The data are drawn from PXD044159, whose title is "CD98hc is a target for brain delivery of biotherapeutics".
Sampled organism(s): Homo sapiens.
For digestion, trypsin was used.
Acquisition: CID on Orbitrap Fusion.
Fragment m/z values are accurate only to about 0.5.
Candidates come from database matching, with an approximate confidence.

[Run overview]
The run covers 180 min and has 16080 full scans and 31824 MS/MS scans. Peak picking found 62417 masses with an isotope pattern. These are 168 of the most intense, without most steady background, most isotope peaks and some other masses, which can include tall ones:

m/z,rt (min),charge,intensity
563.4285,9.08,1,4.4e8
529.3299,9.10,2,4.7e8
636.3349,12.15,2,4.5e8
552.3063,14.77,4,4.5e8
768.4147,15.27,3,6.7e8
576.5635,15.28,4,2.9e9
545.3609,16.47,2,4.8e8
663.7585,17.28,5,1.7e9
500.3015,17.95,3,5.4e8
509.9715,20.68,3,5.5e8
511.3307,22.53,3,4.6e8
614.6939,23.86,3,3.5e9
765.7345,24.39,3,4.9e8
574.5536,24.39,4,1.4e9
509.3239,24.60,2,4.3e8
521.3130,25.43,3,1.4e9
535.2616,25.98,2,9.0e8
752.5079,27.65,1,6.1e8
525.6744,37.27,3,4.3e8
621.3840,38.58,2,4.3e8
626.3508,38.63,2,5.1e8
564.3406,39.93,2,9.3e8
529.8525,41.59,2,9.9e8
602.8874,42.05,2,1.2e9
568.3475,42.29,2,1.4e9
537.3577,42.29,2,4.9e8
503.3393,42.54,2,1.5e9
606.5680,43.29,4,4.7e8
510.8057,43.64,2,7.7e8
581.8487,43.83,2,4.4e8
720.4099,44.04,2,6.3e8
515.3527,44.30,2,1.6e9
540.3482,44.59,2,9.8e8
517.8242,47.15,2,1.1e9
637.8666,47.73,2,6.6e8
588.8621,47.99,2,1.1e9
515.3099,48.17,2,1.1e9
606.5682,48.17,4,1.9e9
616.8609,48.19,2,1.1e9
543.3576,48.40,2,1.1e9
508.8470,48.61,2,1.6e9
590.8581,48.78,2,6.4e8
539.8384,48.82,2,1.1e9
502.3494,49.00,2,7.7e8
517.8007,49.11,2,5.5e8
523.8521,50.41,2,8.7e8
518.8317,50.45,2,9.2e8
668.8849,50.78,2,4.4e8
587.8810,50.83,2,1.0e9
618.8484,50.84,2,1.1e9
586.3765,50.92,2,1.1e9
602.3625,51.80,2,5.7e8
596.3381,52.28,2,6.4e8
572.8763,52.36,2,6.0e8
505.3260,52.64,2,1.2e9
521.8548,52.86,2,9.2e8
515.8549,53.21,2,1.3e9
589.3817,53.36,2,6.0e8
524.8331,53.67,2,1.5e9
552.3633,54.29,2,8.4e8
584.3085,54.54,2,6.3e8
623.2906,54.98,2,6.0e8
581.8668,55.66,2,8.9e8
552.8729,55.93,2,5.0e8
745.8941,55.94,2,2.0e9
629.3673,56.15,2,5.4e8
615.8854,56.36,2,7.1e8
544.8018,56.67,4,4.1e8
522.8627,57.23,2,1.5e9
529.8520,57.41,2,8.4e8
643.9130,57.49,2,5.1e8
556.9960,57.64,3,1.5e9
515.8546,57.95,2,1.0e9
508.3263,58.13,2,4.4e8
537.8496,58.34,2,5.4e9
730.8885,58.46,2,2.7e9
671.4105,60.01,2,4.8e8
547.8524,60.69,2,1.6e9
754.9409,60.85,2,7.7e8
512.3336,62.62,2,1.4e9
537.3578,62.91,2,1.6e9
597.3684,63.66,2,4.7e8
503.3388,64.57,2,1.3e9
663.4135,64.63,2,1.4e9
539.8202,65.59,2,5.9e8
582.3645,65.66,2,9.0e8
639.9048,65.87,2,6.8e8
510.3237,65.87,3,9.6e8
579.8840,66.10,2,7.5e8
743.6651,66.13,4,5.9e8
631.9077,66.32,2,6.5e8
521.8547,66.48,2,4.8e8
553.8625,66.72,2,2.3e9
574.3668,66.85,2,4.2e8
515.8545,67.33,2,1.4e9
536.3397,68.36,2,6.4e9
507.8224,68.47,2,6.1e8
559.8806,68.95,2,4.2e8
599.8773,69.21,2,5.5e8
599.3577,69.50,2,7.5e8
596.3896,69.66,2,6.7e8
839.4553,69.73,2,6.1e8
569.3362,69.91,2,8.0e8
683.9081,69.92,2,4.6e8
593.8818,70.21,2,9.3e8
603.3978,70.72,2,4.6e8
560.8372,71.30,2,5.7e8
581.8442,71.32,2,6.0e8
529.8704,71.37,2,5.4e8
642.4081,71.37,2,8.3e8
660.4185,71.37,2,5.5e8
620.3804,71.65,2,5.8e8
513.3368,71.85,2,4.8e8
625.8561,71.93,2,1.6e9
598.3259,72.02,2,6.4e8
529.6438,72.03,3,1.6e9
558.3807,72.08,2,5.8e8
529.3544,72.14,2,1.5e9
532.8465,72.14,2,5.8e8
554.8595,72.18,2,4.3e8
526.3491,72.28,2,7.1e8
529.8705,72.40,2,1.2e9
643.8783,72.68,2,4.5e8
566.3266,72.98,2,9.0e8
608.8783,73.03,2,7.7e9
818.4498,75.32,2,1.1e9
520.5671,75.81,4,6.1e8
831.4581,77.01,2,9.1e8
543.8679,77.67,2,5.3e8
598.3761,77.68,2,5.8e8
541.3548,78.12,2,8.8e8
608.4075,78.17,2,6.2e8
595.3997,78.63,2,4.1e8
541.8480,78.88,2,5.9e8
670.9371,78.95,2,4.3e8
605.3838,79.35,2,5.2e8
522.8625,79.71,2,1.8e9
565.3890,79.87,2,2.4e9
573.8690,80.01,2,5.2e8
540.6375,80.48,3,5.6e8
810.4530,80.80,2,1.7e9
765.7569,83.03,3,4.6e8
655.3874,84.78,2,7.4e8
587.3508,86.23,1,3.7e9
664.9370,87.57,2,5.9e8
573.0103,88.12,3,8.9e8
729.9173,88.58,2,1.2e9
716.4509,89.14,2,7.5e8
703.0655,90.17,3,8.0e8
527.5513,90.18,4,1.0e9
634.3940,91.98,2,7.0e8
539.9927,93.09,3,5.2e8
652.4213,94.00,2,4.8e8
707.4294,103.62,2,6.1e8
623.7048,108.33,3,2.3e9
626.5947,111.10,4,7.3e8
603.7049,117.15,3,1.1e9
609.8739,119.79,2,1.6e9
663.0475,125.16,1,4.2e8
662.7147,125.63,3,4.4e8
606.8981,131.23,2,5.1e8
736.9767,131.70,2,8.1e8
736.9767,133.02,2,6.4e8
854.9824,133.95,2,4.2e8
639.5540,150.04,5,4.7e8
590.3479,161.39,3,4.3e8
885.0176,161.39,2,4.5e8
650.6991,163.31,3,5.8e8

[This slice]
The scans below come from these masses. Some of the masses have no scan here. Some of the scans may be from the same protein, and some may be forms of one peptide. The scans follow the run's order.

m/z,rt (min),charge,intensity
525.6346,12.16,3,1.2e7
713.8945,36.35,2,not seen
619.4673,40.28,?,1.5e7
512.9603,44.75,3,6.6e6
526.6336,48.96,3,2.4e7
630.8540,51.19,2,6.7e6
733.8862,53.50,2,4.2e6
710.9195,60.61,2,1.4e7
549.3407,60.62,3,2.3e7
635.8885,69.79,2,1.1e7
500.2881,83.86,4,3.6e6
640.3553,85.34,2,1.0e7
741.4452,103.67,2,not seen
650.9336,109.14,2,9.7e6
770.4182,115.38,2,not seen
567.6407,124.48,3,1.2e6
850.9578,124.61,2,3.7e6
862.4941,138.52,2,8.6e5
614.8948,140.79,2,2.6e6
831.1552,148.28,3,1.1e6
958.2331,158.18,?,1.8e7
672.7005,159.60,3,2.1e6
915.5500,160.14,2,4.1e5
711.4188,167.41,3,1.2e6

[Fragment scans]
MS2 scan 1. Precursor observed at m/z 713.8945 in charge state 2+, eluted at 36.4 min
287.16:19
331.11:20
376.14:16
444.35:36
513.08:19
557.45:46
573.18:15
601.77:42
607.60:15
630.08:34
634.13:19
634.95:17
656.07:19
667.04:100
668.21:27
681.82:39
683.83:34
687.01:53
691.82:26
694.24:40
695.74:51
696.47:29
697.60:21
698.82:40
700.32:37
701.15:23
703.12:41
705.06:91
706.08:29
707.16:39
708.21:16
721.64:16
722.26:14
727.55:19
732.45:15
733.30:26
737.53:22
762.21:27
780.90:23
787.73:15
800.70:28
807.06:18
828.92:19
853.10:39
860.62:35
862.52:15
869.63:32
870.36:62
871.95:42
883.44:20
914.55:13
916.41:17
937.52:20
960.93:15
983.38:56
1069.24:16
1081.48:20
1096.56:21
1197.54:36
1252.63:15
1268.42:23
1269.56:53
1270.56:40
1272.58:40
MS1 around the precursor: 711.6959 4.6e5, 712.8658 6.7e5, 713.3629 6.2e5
Fragment matches: 573.18 [y6]; 287.16 [y6(2+)]; 733.30 [y7 +C(cam)]; 870.36 [y8 +H]; 983.38 [y9 +I]; 1096.56 [y10 +I]; 331.11 [b1 +(tmt)-T]; 444.35 [b2 +I]; 557.45 [b3 +I]; 694.24 [b4 +H]; 1081.48 [b7 +C(cam)LN]; 1252.63 [b10 +GGG]; 705.06 [precursor-H2O(2+)]
Likeliest peptide: (tmt)-TIIHC(cam)LNGGGR (confident)

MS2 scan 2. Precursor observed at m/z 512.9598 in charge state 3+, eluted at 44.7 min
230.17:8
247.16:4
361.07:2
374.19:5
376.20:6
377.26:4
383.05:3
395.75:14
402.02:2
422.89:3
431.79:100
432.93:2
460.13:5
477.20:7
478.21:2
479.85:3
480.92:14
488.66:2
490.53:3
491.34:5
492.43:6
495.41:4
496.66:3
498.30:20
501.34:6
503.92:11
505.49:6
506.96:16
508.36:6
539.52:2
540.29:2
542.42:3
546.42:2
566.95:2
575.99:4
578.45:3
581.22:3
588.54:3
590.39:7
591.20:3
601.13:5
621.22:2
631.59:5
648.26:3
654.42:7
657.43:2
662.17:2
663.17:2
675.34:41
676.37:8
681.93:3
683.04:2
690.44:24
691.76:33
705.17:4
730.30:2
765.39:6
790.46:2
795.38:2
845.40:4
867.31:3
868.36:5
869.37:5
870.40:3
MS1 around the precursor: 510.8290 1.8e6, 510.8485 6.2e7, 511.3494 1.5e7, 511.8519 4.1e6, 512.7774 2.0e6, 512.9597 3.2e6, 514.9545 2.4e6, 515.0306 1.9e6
Fragment matches: 376.20 [y1 +K(tmt)]; 477.20 [y2 +T]; 675.34 [y4 +PT]; 790.46 [y5 +D]; 395.75 [y5(2+)]; 361.07 [b1 +(tmt)-M]; 431.79 [b5(2+)]; 506.96 [precursor-H2O(3+)]; 478.21 [y2 iso1]; 676.37 [y4 iso1]
Likeliest peptide: (tmt)-MVMRDPTTK(tmt) (confident)

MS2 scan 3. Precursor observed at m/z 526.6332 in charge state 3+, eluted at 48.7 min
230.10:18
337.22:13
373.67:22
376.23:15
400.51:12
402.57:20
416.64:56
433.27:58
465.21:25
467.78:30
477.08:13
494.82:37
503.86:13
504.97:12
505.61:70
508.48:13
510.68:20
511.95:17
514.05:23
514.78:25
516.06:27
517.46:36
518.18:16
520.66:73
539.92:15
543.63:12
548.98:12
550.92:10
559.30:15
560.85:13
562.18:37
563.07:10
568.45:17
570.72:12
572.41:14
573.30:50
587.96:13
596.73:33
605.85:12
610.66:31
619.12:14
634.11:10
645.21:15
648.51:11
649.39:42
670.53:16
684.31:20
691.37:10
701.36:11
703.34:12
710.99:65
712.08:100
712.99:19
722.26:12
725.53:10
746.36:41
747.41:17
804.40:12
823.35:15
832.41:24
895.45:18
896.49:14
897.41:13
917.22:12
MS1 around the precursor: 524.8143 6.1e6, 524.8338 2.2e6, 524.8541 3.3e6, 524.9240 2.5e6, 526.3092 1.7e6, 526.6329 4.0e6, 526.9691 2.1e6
Fragment matches: 376.23 [y1 +K(tmt)]; 433.27 [y2 +G]; 562.18 [y3 +E]; 649.39 [y4 +S]; 746.36 [y5 +P]; 373.67 [y5(2+)]; 596.73 [y9(2+)]; 701.36 [b4]; 832.41 [b5 +M]; 416.64 [b5(2+)]; 573.30 [b8(2+) +PSE]; 684.31 [b4-NH3]; 465.21 [b6(2+) or b2-H2O]; 520.66 [precursor-H2O(3+)]; 563.07 [y3 iso1]; 747.41 [y5 iso1]
Likeliest peptide: (tmt)-RPAFMPSEGK(tmt) (confident)

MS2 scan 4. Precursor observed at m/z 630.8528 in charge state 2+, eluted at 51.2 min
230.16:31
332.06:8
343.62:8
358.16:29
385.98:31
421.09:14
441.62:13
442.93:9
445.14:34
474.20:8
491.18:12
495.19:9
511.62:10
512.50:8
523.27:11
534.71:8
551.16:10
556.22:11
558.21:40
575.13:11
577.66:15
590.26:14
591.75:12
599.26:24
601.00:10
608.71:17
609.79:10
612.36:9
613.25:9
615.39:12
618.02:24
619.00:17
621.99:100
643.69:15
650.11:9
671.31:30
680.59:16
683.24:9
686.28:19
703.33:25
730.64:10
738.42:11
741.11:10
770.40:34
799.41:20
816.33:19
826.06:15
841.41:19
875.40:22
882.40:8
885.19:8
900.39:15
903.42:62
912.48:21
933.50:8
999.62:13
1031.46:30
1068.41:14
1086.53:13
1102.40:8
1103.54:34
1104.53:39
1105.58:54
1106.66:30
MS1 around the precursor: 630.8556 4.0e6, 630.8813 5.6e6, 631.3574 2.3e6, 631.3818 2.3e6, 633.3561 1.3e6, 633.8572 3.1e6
Fragment matches: 575.13 [y4]; 738.42 [y5 +Y]; 875.40 [y6 +H]; 385.98 [b2 +(tmt)-GV]; 523.27 [b3 +H]; 686.28 [b4 +Y]; 799.41 [b5 +I]; 900.39 [b6 +T]; 1086.53 [b7 +W]; 445.14 [y3-NH3]; 882.40 [b6-H2O]; 358.16 [a2]; 495.19 [a3]; 621.99 [precursor-H2O(2+)]
Likeliest peptide: (tmt)-GVHYITWR (leaning)

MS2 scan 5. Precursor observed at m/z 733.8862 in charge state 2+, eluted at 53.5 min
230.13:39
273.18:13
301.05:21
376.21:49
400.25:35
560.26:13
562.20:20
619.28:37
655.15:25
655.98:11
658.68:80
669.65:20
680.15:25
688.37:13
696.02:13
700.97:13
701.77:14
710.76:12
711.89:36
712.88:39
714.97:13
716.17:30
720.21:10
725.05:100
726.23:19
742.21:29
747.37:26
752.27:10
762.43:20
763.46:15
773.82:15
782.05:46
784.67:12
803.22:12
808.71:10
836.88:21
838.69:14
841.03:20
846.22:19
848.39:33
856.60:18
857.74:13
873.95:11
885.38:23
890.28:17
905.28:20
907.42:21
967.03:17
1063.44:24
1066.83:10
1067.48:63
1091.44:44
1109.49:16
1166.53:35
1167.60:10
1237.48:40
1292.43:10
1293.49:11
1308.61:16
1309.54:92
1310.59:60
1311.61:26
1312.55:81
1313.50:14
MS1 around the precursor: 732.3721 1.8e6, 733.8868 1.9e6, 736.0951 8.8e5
Fragment matches: 376.21 [y1 +K(tmt)]; 562.20 [y2 +W]; 619.28 [y3 +G]; 747.37 [y4 +Q]; 907.42 [y5 +C(cam)]; 1067.48 [y6 +C(cam)]; 1166.53 [y7 +V]; 301.05 [b1 +(tmt)-A]; 400.25 [b2 +V]; 560.26 [b3 +C(cam)]; 720.21 [b4 +C(cam)]; 848.39 [b5 +Q]; 905.28 [b6 +G]; 1091.44 [b7 +W]; 273.18 [a1]; 1063.44 [a7]; 725.05 [precursor-H2O(2+)]; 1167.60 [y7 iso1]
Likeliest peptide: (tmt)-AVC(cam)C(cam)QGWK(tmt) (confident)

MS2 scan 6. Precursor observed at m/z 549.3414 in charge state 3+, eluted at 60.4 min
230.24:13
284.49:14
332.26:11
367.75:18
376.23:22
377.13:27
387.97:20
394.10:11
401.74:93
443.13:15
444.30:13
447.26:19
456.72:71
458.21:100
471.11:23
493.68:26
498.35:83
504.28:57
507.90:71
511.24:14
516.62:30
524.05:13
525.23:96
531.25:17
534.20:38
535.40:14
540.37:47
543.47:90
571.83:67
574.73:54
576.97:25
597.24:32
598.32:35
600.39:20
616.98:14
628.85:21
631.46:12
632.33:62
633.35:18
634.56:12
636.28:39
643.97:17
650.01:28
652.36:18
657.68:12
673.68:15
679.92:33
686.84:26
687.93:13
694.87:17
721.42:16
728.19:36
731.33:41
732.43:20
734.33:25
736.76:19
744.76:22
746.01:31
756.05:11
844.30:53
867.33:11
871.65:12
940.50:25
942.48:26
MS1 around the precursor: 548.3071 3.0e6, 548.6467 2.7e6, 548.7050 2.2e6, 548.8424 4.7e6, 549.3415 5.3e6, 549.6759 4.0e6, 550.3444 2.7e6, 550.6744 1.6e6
Fragment matches: 376.23 [y1 +K(tmt)]; 447.26 [y2 +A]; 504.28 [y3 +G]; 632.33 [y4 +Q]; 731.33 [y5 +V]; 844.30 [y6 +L]; 471.11 [b2 +(tmt)-QL]; 401.74 [b5(2+) +PPH]; 458.21 [b6(2+) +L]; 507.90 [b7(2+) +V]; 571.83 [b8(2+) +Q]; 600.39 [b9(2+) +G]; 636.28 [b10(2+) +A]; 543.47 [precursor-H2O(3+)]; 633.35 [y4 iso1]; 732.43 [y5 iso1]
Likeliest peptide: (tmt)-QLPPHLVQGAK(tmt) (confident)

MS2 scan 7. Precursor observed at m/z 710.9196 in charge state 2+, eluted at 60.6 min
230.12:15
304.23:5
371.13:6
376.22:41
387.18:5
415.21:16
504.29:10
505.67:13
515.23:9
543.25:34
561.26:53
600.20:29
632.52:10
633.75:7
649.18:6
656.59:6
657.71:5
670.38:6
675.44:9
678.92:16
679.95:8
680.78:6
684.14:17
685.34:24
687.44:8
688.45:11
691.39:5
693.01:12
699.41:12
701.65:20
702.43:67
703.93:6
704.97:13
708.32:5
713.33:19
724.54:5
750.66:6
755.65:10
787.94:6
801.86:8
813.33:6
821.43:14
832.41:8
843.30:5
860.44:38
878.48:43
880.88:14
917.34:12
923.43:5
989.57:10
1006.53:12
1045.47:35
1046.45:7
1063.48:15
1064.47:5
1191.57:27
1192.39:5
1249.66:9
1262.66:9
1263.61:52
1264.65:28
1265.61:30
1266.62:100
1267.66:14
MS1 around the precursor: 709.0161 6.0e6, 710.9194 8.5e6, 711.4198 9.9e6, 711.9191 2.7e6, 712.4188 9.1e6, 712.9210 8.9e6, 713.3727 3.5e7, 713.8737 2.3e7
Fragment matches: 376.22 [y1 +K(tmt)]; 504.29 [y2 +Q]; 561.26 [y3 +G]; 708.32 [y4 +F]; 821.43 [y5 +L]; 878.48 [y6 +G]; 1006.53 [y7 +Q]; 415.21 [b2 +(tmt)-GQ]; 543.25 [b3 +Q]; 600.20 [b4 +G]; 713.33 [b5 +L]; 860.44 [b6 +F]; 917.34 [b7 +G]; 1045.47 [b8 +Q]; 691.39 [y4-NH3]; 989.57 [y7-NH3]; 843.30 [b6-NH3]; 387.18 [a2]; 515.23 [a3]; 685.34 [a5]; 832.41 [a6]; 1046.45 [b8 iso1]
Likeliest peptide: (tmt)-GQQGLFGQK(tmt) (confident)

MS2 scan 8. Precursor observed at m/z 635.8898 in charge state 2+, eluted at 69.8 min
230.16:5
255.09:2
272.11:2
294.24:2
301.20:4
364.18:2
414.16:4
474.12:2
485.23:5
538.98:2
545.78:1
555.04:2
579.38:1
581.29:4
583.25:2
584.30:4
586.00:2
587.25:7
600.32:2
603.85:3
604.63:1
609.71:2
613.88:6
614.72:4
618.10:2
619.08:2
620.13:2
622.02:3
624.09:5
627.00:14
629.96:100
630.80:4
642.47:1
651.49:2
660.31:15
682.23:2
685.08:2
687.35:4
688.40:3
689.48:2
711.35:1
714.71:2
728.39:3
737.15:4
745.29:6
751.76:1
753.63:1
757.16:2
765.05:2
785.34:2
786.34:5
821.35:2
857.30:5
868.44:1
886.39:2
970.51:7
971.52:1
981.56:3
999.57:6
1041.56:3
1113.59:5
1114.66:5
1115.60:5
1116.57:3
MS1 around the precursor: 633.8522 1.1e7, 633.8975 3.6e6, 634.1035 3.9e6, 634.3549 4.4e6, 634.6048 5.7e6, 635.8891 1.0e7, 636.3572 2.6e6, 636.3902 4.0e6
Fragment matches: 272.11 [y2 +PR]; 687.35 [y7]; 786.34 [y8 +V]; 970.51 [y10 +LA]; 301.20 [b1 +(tmt)-A]; 414.16 [b2 +L]; 485.23 [b3 +A]; 584.30 [b4 +V]; 728.39 [b6 +SG]; 785.34 [b7 +G]; 886.39 [b8 +T]; 999.57 [b9 +L]; 583.25 [y6-NH3]; 868.44 [b8-H2O]; 981.56 [b9-H2O]; 627.00 [precursor-H2O(2+)]
Likeliest peptide: (tmt)-ALAVSGGTLPR (confident)

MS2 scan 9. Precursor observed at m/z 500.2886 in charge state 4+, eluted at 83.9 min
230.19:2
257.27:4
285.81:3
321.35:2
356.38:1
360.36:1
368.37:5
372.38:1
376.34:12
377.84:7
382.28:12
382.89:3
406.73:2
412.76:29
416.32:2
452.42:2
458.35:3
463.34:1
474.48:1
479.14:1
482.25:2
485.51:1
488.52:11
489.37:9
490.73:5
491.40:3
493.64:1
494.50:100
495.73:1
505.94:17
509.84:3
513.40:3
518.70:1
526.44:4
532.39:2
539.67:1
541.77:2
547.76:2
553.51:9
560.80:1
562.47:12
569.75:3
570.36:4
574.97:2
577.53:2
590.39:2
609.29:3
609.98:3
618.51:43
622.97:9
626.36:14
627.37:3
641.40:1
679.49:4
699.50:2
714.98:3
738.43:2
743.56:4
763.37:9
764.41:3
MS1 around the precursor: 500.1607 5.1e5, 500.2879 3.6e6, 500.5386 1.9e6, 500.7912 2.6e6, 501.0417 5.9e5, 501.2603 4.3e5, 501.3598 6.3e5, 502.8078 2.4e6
Fragment matches: 376.34 [y1 +K(tmt)]; 570.36 [y3 +GH]; 526.44 [y8(2+)]; 618.51 [y10(2+) +PS]; 412.76 [y10(3+)]; 626.36 [b3 +(tmt)-WPI]; 763.37 [b4 +H]; 382.28 [b4(2+)]; 509.84 [b7(2+) +PSA]; 622.97 [b9(2+) +PE]; 679.49 [b10(2+) +L]; 714.98 [b11(2+) +A]; 627.37 [b3 iso1]; 764.41 [b4 iso1]
Likeliest peptide: (tmt)-WPIHPSAPELAGHK(tmt) (confident)

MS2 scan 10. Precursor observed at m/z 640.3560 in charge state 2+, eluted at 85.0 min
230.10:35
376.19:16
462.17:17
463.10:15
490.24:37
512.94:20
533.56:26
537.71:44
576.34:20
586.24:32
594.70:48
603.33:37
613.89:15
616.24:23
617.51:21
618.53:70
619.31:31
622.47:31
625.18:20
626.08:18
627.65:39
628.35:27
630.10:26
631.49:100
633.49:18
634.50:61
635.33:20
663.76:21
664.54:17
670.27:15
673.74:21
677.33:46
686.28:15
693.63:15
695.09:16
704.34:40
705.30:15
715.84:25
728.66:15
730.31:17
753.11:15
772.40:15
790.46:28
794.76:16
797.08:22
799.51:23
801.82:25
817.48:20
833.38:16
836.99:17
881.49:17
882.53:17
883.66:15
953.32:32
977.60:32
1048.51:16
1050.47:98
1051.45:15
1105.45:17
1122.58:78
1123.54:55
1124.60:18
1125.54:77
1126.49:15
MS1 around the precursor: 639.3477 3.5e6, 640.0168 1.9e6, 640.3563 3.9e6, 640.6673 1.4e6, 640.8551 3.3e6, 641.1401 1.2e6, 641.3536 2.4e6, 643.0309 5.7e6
Fragment matches: 576.34 [y5]; 677.33 [y6 +T]; 790.46 [y7 +L]; 953.32 [y8 +Y]; 490.24 [b2 +(tmt)-PY]; 603.33 [b3 +L]; 704.34 [b4 +T]; 817.48 [b5 +L]; 977.60 [b6 +C(cam)]; 1048.51 [b7 +A]; 1105.45 [b8 +G]; 772.40 [y7-H2O]; 686.28 [b4-H2O]; 799.51 [b5-H2O]; 462.17 [a2]; 631.49 [precursor-H2O(2+)]; 705.30 [b4 iso1]
Likeliest peptide: (tmt)-PYLTLC(cam)AGR (confident)

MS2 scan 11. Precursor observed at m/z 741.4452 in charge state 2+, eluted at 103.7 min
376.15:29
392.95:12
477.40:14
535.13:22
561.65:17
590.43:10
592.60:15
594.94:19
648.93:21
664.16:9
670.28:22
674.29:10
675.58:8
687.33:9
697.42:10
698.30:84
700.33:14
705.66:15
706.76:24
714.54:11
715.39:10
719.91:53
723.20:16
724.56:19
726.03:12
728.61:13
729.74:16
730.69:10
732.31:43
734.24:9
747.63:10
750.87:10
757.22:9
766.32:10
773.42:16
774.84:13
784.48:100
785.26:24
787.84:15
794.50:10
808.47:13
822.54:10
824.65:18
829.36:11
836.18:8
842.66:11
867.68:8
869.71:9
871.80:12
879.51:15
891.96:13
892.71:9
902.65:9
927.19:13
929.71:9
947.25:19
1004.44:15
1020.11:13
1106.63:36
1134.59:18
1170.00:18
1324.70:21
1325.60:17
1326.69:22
Fragment matches: 376.15 [y1 +K(tmt)]; 477.40 [y2 +T]; 590.43 [y3 +L]; 687.33 [y4 +P]; 784.48 [y5 +P]; 392.95 [y5(2+)]; 1004.44 [y7 +GY]; 535.13 [b3 +(tmt)-TFG]; 698.30 [b4 +Y]; 1106.63 [b8]; 1134.59 [y8-NH3]; 732.31 [precursor-H2O(2+)]
Likeliest peptide: (tmt)-TFGYPPLTK(tmt) (confident)

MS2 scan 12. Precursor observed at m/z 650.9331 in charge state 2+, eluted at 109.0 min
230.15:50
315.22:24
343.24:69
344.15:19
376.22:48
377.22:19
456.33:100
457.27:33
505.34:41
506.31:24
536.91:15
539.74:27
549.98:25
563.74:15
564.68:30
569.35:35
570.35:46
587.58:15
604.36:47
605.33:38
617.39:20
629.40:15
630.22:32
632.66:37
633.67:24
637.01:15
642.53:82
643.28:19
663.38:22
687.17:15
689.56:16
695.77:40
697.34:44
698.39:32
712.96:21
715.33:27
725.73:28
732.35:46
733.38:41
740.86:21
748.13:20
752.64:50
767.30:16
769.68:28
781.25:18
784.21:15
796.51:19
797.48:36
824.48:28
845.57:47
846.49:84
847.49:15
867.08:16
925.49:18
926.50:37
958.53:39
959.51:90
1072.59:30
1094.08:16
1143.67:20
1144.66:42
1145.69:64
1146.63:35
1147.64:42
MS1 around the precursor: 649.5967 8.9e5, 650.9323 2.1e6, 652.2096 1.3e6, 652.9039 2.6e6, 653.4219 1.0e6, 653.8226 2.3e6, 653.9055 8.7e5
Fragment matches: 376.22 [y1 +K(tmt)]; 505.34 [y2 +E]; 604.36 [y3 +V]; 732.35 [y4 +Q]; 845.57 [y5 +L]; 958.53 [y6 +I]; 343.24 [b1 +(tmt)-L]; 456.33 [b2 +I]; 569.35 [b3 +L]; 697.34 [b4 +Q]; 796.51 [b5 +V]; 925.49 [b6 +E]; 315.22 [a1]; 457.27 [b2 iso1]
Likeliest peptide: (tmt)-LILQVEK(tmt) (confident)

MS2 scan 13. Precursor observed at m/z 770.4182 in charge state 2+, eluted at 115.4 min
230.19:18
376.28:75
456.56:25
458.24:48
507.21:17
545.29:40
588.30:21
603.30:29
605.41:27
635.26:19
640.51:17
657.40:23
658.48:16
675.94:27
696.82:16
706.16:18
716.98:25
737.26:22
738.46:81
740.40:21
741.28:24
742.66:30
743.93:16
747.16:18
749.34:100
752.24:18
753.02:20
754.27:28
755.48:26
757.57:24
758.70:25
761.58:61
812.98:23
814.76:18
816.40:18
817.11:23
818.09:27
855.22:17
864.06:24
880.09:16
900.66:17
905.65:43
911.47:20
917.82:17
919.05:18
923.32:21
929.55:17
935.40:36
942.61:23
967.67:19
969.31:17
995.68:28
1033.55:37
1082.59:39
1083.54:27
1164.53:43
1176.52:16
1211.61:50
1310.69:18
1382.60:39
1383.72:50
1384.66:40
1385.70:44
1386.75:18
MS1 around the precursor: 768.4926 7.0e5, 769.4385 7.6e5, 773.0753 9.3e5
Fragment matches: 376.28 [y1 +K(tmt)]; 507.21 [y2 +M]; 635.26 [y3 +Q]; 749.34 [y4 +N]; 935.40 [y5 +W]; 1082.59 [y6 +F]; 1211.61 [y7 +E]; 458.24 [b2 +(tmt)-VE]; 605.41 [b3 +F]; 1033.55 [b6 +WNQ]; 1164.53 [b7 +M]; 761.58 [precursor-H2O(2+)]; 1083.54 [y6 iso1]
Likeliest peptide: (tmt)-VEFWNQMK(tmt) (fairly confident)

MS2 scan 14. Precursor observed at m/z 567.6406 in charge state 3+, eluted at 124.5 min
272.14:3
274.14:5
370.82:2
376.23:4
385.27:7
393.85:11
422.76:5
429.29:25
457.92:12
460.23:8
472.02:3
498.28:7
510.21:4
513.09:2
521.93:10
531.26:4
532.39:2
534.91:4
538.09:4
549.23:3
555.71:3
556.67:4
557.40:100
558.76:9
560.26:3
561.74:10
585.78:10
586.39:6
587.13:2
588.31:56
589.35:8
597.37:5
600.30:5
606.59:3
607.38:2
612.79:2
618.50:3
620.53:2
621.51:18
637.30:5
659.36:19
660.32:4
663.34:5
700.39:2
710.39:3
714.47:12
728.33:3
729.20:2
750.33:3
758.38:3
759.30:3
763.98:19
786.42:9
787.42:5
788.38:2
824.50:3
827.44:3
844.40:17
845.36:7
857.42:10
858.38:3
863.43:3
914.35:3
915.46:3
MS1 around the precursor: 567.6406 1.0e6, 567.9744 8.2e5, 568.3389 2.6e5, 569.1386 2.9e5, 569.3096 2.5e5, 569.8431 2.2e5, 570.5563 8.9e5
Fragment matches: 274.14 [y2 +VR]; 460.23 [y3 +W]; 531.26 [y4 +A]; 588.31 [y5 +G]; 659.36 [y6 +A]; 844.40 [y8 +GQ]; 422.76 [y8(2+)]; 915.46 [y9 +A]; 600.30 [b3 +(tmt)-LEQ]; 786.42 [b4 +W]; 857.42 [b5 +A]; 429.29 [b5(2+)]; 457.92 [b6(2+) +G]; 521.93 [b7(2+) +Q]; 557.40 [b8(2+) +A]; 585.78 [b9(2+) +G]; 621.51 [b10(2+) +A]; 714.47 [b11(2+) +W]; 763.98 [b12(2+) +V]; 393.85 [b4(2+) or y7(2+)]; 561.74 [precursor-H2O(3+)]; 589.35 [y5 iso1]; 660.32 [y6 iso1]; 845.36 [y8 iso1]; 858.38 [b5 iso1]
Likeliest peptide: (tmt)-LEQWAGQAGAWVR (confident)

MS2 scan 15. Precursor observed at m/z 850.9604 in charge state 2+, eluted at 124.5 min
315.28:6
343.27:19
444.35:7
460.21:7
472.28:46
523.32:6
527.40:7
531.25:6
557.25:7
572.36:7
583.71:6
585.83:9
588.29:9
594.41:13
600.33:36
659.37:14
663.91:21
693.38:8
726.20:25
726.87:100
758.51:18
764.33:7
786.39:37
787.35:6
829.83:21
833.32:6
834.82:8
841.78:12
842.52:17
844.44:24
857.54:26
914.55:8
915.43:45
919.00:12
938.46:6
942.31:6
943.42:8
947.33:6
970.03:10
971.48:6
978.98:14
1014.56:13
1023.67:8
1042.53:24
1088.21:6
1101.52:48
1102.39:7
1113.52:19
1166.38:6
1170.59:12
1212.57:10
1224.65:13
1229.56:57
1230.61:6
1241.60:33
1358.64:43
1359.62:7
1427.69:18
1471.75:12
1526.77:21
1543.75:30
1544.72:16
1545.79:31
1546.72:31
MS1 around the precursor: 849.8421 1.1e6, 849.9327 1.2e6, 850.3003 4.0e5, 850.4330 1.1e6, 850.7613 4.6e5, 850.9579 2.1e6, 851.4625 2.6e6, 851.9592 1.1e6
Same neutral mass as scan 14, at another charge and at about the same time. The peaks in common include scan 14's b4, b5, y3, y4, y5, y6, y8 and y9.
Fragment matches: 460.21 [y3 +WVR]; 531.25 [y4 +A]; 588.29 [y5 +G]; 659.37 [y6 +A]; 844.44 [y8 +GQ]; 915.43 [y9 +A]; 1101.52 [y10 +W]; 1229.56 [y11 +Q]; 1358.64 [y12 +E]; 343.27 [b1 +(tmt)-L]; 472.28 [b2 +E]; 600.33 [b3 +Q]; 786.39 [b4 +W]; 857.54 [b5 +A]; 914.55 [b6 +G]; 1042.53 [b7 +Q]; 1113.52 [b8 +A]; 1170.59 [b9 +G]; 1241.60 [b10 +A]; 1427.69 [b11 +W]; 1526.77 [b12 +V]; 1212.57 [y11-NH3]; 1224.65 [b10-NH3]; 315.28 [a1]; 444.35 [a2]; 572.36 [a3]; 758.51 [a4]; 1014.56 [a7]; 841.78 [precursor-H2O(2+)]; 1102.39 [y10 iso1]; 1230.61 [y11 iso1]; 1359.62 [y12 iso1]
Likeliest peptide: (tmt)-LEQWAGQAGAWVR (confident)

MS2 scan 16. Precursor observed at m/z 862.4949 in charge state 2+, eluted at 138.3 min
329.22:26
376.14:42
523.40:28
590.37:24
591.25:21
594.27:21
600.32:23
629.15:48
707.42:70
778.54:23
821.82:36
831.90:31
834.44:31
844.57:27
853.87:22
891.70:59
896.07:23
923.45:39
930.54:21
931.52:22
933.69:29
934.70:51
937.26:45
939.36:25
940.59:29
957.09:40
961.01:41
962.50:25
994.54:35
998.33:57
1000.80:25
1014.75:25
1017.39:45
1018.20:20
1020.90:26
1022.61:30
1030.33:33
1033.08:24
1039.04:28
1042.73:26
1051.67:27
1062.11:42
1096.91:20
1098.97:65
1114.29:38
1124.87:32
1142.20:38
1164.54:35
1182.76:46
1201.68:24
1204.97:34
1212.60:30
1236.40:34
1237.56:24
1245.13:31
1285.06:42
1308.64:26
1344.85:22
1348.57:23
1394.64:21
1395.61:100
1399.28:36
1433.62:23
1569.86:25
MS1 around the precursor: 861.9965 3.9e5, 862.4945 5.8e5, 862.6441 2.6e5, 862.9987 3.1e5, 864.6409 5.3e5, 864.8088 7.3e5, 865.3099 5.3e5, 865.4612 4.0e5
Fragment matches: 376.14 [y1 +K(tmt)]; 523.40 [y2 +F]; 594.27 [y3 +A]; 707.42 [y4 +L]; 923.45 [y6 +TD]; 1022.61 [y7 +V]; 1308.64 [y11]; 1017.39 [b8]; 1201.68 [b10 +LA]; 1348.57 [b11 +F]; 1018.20 [b8 iso1]
Likeliest peptide: (tmt)-WAAGSVTDLAFK(tmt) (fairly confident)

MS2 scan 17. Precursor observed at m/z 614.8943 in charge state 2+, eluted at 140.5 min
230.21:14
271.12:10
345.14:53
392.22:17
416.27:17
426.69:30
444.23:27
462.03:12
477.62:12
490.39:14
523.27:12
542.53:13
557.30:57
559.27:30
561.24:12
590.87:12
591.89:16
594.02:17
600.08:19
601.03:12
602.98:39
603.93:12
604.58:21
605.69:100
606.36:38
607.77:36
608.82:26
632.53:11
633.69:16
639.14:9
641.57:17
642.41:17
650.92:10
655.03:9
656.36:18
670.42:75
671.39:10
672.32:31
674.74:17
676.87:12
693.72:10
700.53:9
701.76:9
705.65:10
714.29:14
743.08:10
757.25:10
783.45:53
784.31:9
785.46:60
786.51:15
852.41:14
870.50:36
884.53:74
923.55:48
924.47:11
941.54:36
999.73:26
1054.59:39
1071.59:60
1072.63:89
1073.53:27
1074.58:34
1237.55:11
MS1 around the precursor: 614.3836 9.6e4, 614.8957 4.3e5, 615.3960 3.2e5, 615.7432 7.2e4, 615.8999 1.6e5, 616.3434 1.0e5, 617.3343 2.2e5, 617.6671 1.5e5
Fragment matches: 559.27 [y5]; 672.32 [y6 +I]; 785.46 [y7 +L]; 884.53 [y8 +V]; 345.14 [b1 +(tmt)-D]; 444.23 [b2 +V]; 557.30 [b3 +L]; 670.42 [b4 +I]; 783.45 [b5 +L]; 870.50 [b6 +S]; 941.54 [b7 +A]; 1054.59 [b8 +L]; 852.41 [b6-H2O]; 923.55 [b7-H2O]; 416.27 [a2]; 271.12 [y2-NH3 or y5-H2O(2+)]; 605.69 [precursor-H2O(2+)]; 671.39 [b4 iso1]; 784.31 [b5 iso1]; 786.51 [y7 iso1]; 924.47 [b7-H2O iso1]
Likeliest peptide: (tmt)-DVLILSALR (confident)

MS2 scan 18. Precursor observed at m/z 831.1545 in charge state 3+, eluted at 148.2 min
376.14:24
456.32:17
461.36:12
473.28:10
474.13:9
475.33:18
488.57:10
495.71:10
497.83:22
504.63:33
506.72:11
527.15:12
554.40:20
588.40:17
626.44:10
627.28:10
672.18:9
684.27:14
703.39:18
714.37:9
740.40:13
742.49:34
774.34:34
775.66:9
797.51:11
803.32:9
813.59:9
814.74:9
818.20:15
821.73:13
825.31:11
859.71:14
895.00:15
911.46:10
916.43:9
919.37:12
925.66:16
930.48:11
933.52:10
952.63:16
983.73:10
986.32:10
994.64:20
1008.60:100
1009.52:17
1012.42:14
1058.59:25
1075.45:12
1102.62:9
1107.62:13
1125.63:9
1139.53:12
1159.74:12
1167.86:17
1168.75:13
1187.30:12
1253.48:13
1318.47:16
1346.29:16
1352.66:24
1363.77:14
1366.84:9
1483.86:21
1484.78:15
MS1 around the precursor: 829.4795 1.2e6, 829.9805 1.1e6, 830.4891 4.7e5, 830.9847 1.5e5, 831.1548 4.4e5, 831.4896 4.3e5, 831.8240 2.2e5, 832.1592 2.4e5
Fragment matches: 376.14 [y1 +K(tmt)]; 475.33 [y2 +V]; 588.40 [y3 +I]; 703.39 [y4 +D]; 774.34 [y5 +A]; 911.46 [y6 +H]; 1008.60 [y7 +P]; 504.63 [y7(2+)]; 1139.53 [y8 +M]; 627.28 [y9(2+) +N]; 1366.84 [y10 +I]; 933.52 [y15(2+)]; 456.32 [b2 +(tmt)-IL]; 626.44 [b4 +AV]; 797.51 [b6 +NG]; 1125.63 [b9 +QSI]; 1483.86 [b12 +INM]; 742.49 [b12(2+)]; 859.71 [b14(2+) +PH]; 895.00 [b15(2+) +A]; 952.63 [b16(2+) +D]; 1058.59 [b18(2+) +IV]; 1107.62 [b9-H2O]; 554.40 [b9-H2O(2+)]; 740.40 [y11(2+) or b5]; 825.31 [precursor-H2O(3+)]; 1009.52 [y7 iso1]; 1484.78 [b12 iso1]
Likeliest peptide: (tmt)-ILAVNGQSIINMPHADIVK(tmt) (confident)

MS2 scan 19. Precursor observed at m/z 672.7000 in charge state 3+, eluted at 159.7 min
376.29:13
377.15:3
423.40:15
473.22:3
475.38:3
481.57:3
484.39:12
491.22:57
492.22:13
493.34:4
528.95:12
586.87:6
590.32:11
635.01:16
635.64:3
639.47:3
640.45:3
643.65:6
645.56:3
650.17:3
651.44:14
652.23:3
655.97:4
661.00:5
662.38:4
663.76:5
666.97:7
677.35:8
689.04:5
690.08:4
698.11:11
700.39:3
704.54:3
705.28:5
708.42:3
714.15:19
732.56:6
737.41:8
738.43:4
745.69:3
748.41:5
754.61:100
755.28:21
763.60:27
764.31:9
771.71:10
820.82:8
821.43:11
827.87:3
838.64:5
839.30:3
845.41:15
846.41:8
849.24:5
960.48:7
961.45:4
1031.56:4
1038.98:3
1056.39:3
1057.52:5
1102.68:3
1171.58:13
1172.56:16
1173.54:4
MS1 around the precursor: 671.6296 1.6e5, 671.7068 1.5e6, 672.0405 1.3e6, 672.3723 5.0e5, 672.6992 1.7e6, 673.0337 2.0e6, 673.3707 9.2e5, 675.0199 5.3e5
Fragment matches: 376.29 [y1 +K(tmt)]; 590.32 [y3 +VD]; 677.35 [y4 +S]; 748.41 [y5 +A]; 845.41 [y6 +P]; 423.40 [y6(2+)]; 960.48 [y7 +D]; 1031.56 [y8 +A]; 640.45 [y10(2+) +TF]; 737.41 [b5]; 528.95 [b8(2+) +TFA]; 1171.58 [b9 +D]; 635.01 [b10(2+) +P]; 714.15 [b12(2+) +AS]; 820.82 [b14(2+) +VD]; 484.39 [b7-H2O(2+)]; 491.22 [y2 or b3]; 754.61 [b13-H2O(2+) or y12-H2O(2+)]; 763.60 [y12(2+) or b13(2+)]; 377.15 [y1 iso1]; 738.43 [b5 iso1]; 846.41 [y6 iso1]; 961.45 [y7 iso1]
Likeliest peptide: (tmt)-GFGFVTFADPASVDK(tmt) (confident)

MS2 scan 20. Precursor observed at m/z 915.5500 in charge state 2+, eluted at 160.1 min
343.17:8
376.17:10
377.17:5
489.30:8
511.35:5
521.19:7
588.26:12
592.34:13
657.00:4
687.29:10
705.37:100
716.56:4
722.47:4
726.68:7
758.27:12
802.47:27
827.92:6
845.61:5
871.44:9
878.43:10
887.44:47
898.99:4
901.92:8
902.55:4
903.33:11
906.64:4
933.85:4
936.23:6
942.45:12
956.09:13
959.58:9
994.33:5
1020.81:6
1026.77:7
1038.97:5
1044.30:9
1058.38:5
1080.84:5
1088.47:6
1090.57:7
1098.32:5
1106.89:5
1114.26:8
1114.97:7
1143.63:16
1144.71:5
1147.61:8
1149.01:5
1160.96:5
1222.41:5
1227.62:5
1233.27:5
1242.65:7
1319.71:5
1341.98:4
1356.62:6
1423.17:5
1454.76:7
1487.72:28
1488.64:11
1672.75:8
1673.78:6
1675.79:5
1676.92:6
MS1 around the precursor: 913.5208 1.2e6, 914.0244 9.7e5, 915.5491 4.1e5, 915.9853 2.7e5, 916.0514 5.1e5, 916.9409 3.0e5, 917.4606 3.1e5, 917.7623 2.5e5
Fragment matches: 376.17 [y1 +K(tmt)]; 489.30 [y2 +I]; 959.58 [y6]; 1143.63 [y8 +AI]; 1242.65 [y9 +V]; 1356.62 [y10 +N]; 1487.72 [y11 +M]; 343.17 [b1 +(tmt)-L]; 588.26 [b3 +MN]; 687.29 [b4 +V]; 758.27 [b5 +A]; 871.44 [b6 +I]; 1227.62 [b9 +NEL]; 1454.76 [b11 +NI]; 942.45 [y6-NH3]; 906.64 [precursor-H2O(2+)]; 1144.71 [y8 iso1]; 1488.64 [y11 iso1]
Likeliest peptide: (tmt)-LMNVAINELNIK(tmt) (confident)

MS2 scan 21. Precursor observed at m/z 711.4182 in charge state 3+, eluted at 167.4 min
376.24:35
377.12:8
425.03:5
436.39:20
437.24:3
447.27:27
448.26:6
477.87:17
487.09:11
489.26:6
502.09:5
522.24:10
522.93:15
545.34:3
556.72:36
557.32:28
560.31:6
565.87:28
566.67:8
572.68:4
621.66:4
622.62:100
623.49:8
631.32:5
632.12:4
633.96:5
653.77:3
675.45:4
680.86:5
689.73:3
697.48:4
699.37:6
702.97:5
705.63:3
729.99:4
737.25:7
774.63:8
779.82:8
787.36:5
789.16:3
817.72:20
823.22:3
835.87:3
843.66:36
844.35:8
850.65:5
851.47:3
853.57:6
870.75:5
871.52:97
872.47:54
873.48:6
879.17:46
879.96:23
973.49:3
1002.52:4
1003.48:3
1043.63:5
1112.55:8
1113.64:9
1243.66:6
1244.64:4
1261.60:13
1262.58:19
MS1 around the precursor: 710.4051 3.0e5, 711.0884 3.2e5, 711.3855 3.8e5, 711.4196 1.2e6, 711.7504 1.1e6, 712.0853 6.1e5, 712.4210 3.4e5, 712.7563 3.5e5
Fragment matches: 376.24 [y1 +K(tmt)]; 447.27 [y2 +A]; 560.31 [y3 +I]; 675.45 [y4 +D]; 774.63 [y5 +V]; 871.52 [y6 +P]; 436.39 [y6(2+)]; 1002.52 [y7 +M]; 545.34 [y8(2+) +S]; 699.37 [b5]; 1043.63 [b9]; 522.24 [b9(2+)]; 565.87 [b10(2+) +S]; 1261.60 [b11 +M]; 631.32 [b11(2+)]; 843.66 [b15(2+)]; 879.17 [b16(2+) +A]; 853.57 [y6-H2O]; 477.87 [b8-H2O(2+)]; 556.72 [b10-H2O(2+)]; 1243.66 [b11-H2O]; 622.62 [b11-H2O(2+)]; 487.09 [b8(2+) or b3]; 377.12 [y1 iso1]; 448.26 [y2 iso1]; 872.47 [y6 iso1]; 1244.64 [b11-H2O iso1]
Likeliest peptide: (tmt)-ISGLVTTAASMPVDIAK(tmt) (confident)

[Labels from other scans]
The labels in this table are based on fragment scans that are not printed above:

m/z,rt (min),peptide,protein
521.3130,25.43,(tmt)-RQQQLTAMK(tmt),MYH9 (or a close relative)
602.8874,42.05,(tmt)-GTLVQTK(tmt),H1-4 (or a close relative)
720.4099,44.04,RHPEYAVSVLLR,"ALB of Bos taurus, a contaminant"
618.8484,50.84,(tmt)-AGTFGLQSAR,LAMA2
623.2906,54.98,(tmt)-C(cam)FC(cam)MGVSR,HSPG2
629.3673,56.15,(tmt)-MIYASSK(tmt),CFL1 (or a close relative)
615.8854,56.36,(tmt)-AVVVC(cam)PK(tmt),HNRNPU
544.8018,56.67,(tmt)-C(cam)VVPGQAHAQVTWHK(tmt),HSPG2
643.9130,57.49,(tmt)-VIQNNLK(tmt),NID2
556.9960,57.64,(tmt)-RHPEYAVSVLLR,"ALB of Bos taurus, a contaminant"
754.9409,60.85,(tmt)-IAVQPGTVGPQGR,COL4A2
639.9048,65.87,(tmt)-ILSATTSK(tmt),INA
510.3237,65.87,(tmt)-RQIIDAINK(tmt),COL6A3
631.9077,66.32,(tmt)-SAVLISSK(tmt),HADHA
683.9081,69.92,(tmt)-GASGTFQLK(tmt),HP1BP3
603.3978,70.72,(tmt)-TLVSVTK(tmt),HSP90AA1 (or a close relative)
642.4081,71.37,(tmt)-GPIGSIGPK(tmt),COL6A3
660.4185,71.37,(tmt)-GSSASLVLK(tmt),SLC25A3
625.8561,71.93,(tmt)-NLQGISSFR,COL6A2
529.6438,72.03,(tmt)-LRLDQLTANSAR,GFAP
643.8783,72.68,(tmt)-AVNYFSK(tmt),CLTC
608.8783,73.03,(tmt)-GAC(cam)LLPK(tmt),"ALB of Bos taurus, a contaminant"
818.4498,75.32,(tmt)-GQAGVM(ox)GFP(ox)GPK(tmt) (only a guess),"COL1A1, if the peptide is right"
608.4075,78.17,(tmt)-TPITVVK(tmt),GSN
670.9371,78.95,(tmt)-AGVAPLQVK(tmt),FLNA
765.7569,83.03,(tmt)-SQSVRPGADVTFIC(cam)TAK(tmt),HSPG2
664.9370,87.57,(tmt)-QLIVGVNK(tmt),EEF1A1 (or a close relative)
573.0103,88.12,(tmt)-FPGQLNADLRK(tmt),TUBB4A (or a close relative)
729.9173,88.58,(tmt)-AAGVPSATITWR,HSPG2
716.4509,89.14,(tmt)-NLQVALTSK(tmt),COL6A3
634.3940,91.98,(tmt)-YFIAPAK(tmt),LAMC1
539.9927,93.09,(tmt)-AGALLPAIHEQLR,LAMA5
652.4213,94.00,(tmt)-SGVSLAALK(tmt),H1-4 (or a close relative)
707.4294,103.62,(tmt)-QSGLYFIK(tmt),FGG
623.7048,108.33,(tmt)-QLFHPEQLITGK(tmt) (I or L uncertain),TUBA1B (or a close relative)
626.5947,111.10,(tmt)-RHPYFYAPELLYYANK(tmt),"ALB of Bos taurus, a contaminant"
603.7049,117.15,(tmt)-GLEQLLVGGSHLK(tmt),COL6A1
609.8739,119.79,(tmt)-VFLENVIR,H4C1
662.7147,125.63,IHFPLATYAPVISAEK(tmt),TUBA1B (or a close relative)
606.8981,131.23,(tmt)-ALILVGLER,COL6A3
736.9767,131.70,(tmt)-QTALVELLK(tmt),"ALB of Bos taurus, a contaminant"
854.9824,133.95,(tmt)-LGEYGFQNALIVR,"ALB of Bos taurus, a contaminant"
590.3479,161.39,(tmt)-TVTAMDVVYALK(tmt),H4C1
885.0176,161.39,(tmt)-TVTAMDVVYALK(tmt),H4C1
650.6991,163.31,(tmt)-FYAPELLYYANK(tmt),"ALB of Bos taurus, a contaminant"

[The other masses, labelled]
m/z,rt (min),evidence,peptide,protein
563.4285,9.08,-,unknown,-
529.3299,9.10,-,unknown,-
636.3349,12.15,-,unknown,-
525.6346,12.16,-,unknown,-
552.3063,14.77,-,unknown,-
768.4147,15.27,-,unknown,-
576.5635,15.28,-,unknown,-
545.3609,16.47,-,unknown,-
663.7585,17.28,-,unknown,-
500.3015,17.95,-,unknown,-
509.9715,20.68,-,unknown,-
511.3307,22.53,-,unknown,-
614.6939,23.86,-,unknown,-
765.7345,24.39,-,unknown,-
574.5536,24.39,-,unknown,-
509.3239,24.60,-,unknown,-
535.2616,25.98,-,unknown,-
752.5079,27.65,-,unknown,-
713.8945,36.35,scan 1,(tmt)-TIIHC(cam)LNGGGR,PTPRK
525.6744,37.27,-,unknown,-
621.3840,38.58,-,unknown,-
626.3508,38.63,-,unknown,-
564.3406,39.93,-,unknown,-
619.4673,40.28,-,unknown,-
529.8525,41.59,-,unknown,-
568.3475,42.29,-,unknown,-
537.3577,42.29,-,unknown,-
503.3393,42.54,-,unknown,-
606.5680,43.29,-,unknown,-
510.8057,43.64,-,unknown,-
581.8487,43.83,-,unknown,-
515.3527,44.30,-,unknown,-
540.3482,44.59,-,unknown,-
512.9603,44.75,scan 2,(tmt)-MVMRDPTTK(tmt),MSI2
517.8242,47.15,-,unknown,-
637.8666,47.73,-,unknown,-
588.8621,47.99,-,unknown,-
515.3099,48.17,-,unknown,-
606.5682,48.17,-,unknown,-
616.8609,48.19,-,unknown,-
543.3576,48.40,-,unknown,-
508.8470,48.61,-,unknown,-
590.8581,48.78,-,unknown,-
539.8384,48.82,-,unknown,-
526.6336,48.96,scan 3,(tmt)-RPAFMPSEGK(tmt),ACTN4 (or a close relative)
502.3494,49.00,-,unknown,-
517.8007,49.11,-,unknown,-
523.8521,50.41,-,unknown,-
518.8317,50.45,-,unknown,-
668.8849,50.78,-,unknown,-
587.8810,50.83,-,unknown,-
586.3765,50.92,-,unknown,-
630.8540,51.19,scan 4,(tmt)-GVHYITWR (uncertain),"EOGT, if the peptide is right"
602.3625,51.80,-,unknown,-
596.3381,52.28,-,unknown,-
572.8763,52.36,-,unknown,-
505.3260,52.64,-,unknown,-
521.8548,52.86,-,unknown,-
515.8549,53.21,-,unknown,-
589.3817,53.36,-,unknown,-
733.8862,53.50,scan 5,(tmt)-AVC(cam)C(cam)QGWK(tmt),EGFL8
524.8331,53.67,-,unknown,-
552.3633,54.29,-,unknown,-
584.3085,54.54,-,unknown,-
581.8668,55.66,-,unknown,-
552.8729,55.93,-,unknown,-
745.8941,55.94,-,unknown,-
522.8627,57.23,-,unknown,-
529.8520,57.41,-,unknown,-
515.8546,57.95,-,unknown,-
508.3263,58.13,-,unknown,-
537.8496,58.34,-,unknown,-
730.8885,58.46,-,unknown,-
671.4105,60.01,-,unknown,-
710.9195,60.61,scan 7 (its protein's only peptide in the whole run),(tmt)-GQQGLFGQK(tmt),COL5A1 (rests on one peptide)
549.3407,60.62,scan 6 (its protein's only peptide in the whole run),(tmt)-QLPPHLVQGAK(tmt),PHF2 (rests on one peptide)
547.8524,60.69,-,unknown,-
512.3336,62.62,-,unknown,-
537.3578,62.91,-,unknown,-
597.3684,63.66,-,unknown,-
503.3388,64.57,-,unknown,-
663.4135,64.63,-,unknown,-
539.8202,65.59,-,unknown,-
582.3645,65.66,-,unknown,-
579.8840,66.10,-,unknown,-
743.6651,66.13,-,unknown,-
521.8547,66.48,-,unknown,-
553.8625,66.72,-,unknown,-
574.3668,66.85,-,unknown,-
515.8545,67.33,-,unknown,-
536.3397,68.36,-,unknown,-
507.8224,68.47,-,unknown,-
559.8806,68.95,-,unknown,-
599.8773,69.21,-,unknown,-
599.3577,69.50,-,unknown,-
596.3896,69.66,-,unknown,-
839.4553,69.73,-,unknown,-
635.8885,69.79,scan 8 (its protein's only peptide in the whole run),(tmt)-ALAVSGGTLPR,TAMALIN (rests on one peptide)
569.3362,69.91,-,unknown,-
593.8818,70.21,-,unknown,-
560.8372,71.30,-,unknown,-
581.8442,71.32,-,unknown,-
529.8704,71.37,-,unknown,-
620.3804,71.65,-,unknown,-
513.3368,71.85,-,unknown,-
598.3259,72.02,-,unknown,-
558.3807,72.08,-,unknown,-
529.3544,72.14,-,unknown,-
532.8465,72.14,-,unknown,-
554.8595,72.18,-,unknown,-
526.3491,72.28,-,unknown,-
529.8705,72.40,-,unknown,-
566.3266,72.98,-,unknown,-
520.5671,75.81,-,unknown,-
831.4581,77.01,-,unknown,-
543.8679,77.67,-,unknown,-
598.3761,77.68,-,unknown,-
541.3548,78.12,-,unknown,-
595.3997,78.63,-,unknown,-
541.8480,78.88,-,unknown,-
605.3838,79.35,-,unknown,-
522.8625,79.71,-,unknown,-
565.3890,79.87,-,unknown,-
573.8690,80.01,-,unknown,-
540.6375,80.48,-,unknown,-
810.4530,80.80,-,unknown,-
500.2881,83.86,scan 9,(tmt)-WPIHPSAPELAGHK(tmt),RHBDF1
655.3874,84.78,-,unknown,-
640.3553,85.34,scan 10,(tmt)-PYLTLC(cam)AGR,EGFL8
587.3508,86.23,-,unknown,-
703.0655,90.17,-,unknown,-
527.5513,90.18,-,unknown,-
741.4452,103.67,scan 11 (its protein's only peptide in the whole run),(tmt)-TFGYPPLTK(tmt),KYAT1 (rests on one peptide)
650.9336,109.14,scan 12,(tmt)-LILQVEK(tmt),PTPRK
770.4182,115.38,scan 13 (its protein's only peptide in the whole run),(tmt)-VEFWNQMK(tmt),TMEM101 (rests on one peptide)
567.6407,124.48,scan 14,(tmt)-LEQWAGQAGAWVR,EGFL8
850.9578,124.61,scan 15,(tmt)-LEQWAGQAGAWVR,EGFL8
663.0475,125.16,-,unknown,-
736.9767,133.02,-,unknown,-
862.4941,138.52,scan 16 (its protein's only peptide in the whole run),(tmt)-WAAGSVTDLAFK(tmt),HDAC7 (rests on one peptide)
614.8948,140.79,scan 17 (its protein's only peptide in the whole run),(tmt)-DVLILSALR,IFI44 (rests on one peptide)
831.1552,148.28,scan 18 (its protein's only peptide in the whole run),(tmt)-ILAVNGQSIINMPHADIVK(tmt),MAGI2 (rests on one peptide)
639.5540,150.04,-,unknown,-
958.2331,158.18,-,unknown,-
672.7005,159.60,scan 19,(tmt)-GFGFVTFADPASVDK(tmt),MSI2
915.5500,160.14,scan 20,(tmt)-LMNVAINELNIK(tmt),AKAP9
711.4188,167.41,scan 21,(tmt)-ISGLVTTAASMPVDIAK(tmt),SLC25A11

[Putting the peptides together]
- Scans 1 and 12: 2 peptides of Receptor-type tyrosine-protein phosphatase kappa (PTPRK, Q15262). These scans cover residues 1354-1360 and 1372-1382 of its 1439 residues.
- Scans 2 and 19: 2 peptides of RNA-binding protein Musashi homolog 2 (MSI2, Q96DH6). These scans cover residues 51-59 and 63-77 of its 328 residues.
- Scans 5, 10, 14 and 15: 3 peptides of Epidermal growth factor-like protein 8 (EGFL8, Q99944). These scans cover residues 60-68, 94-101 and 225-237 of its 293 residues.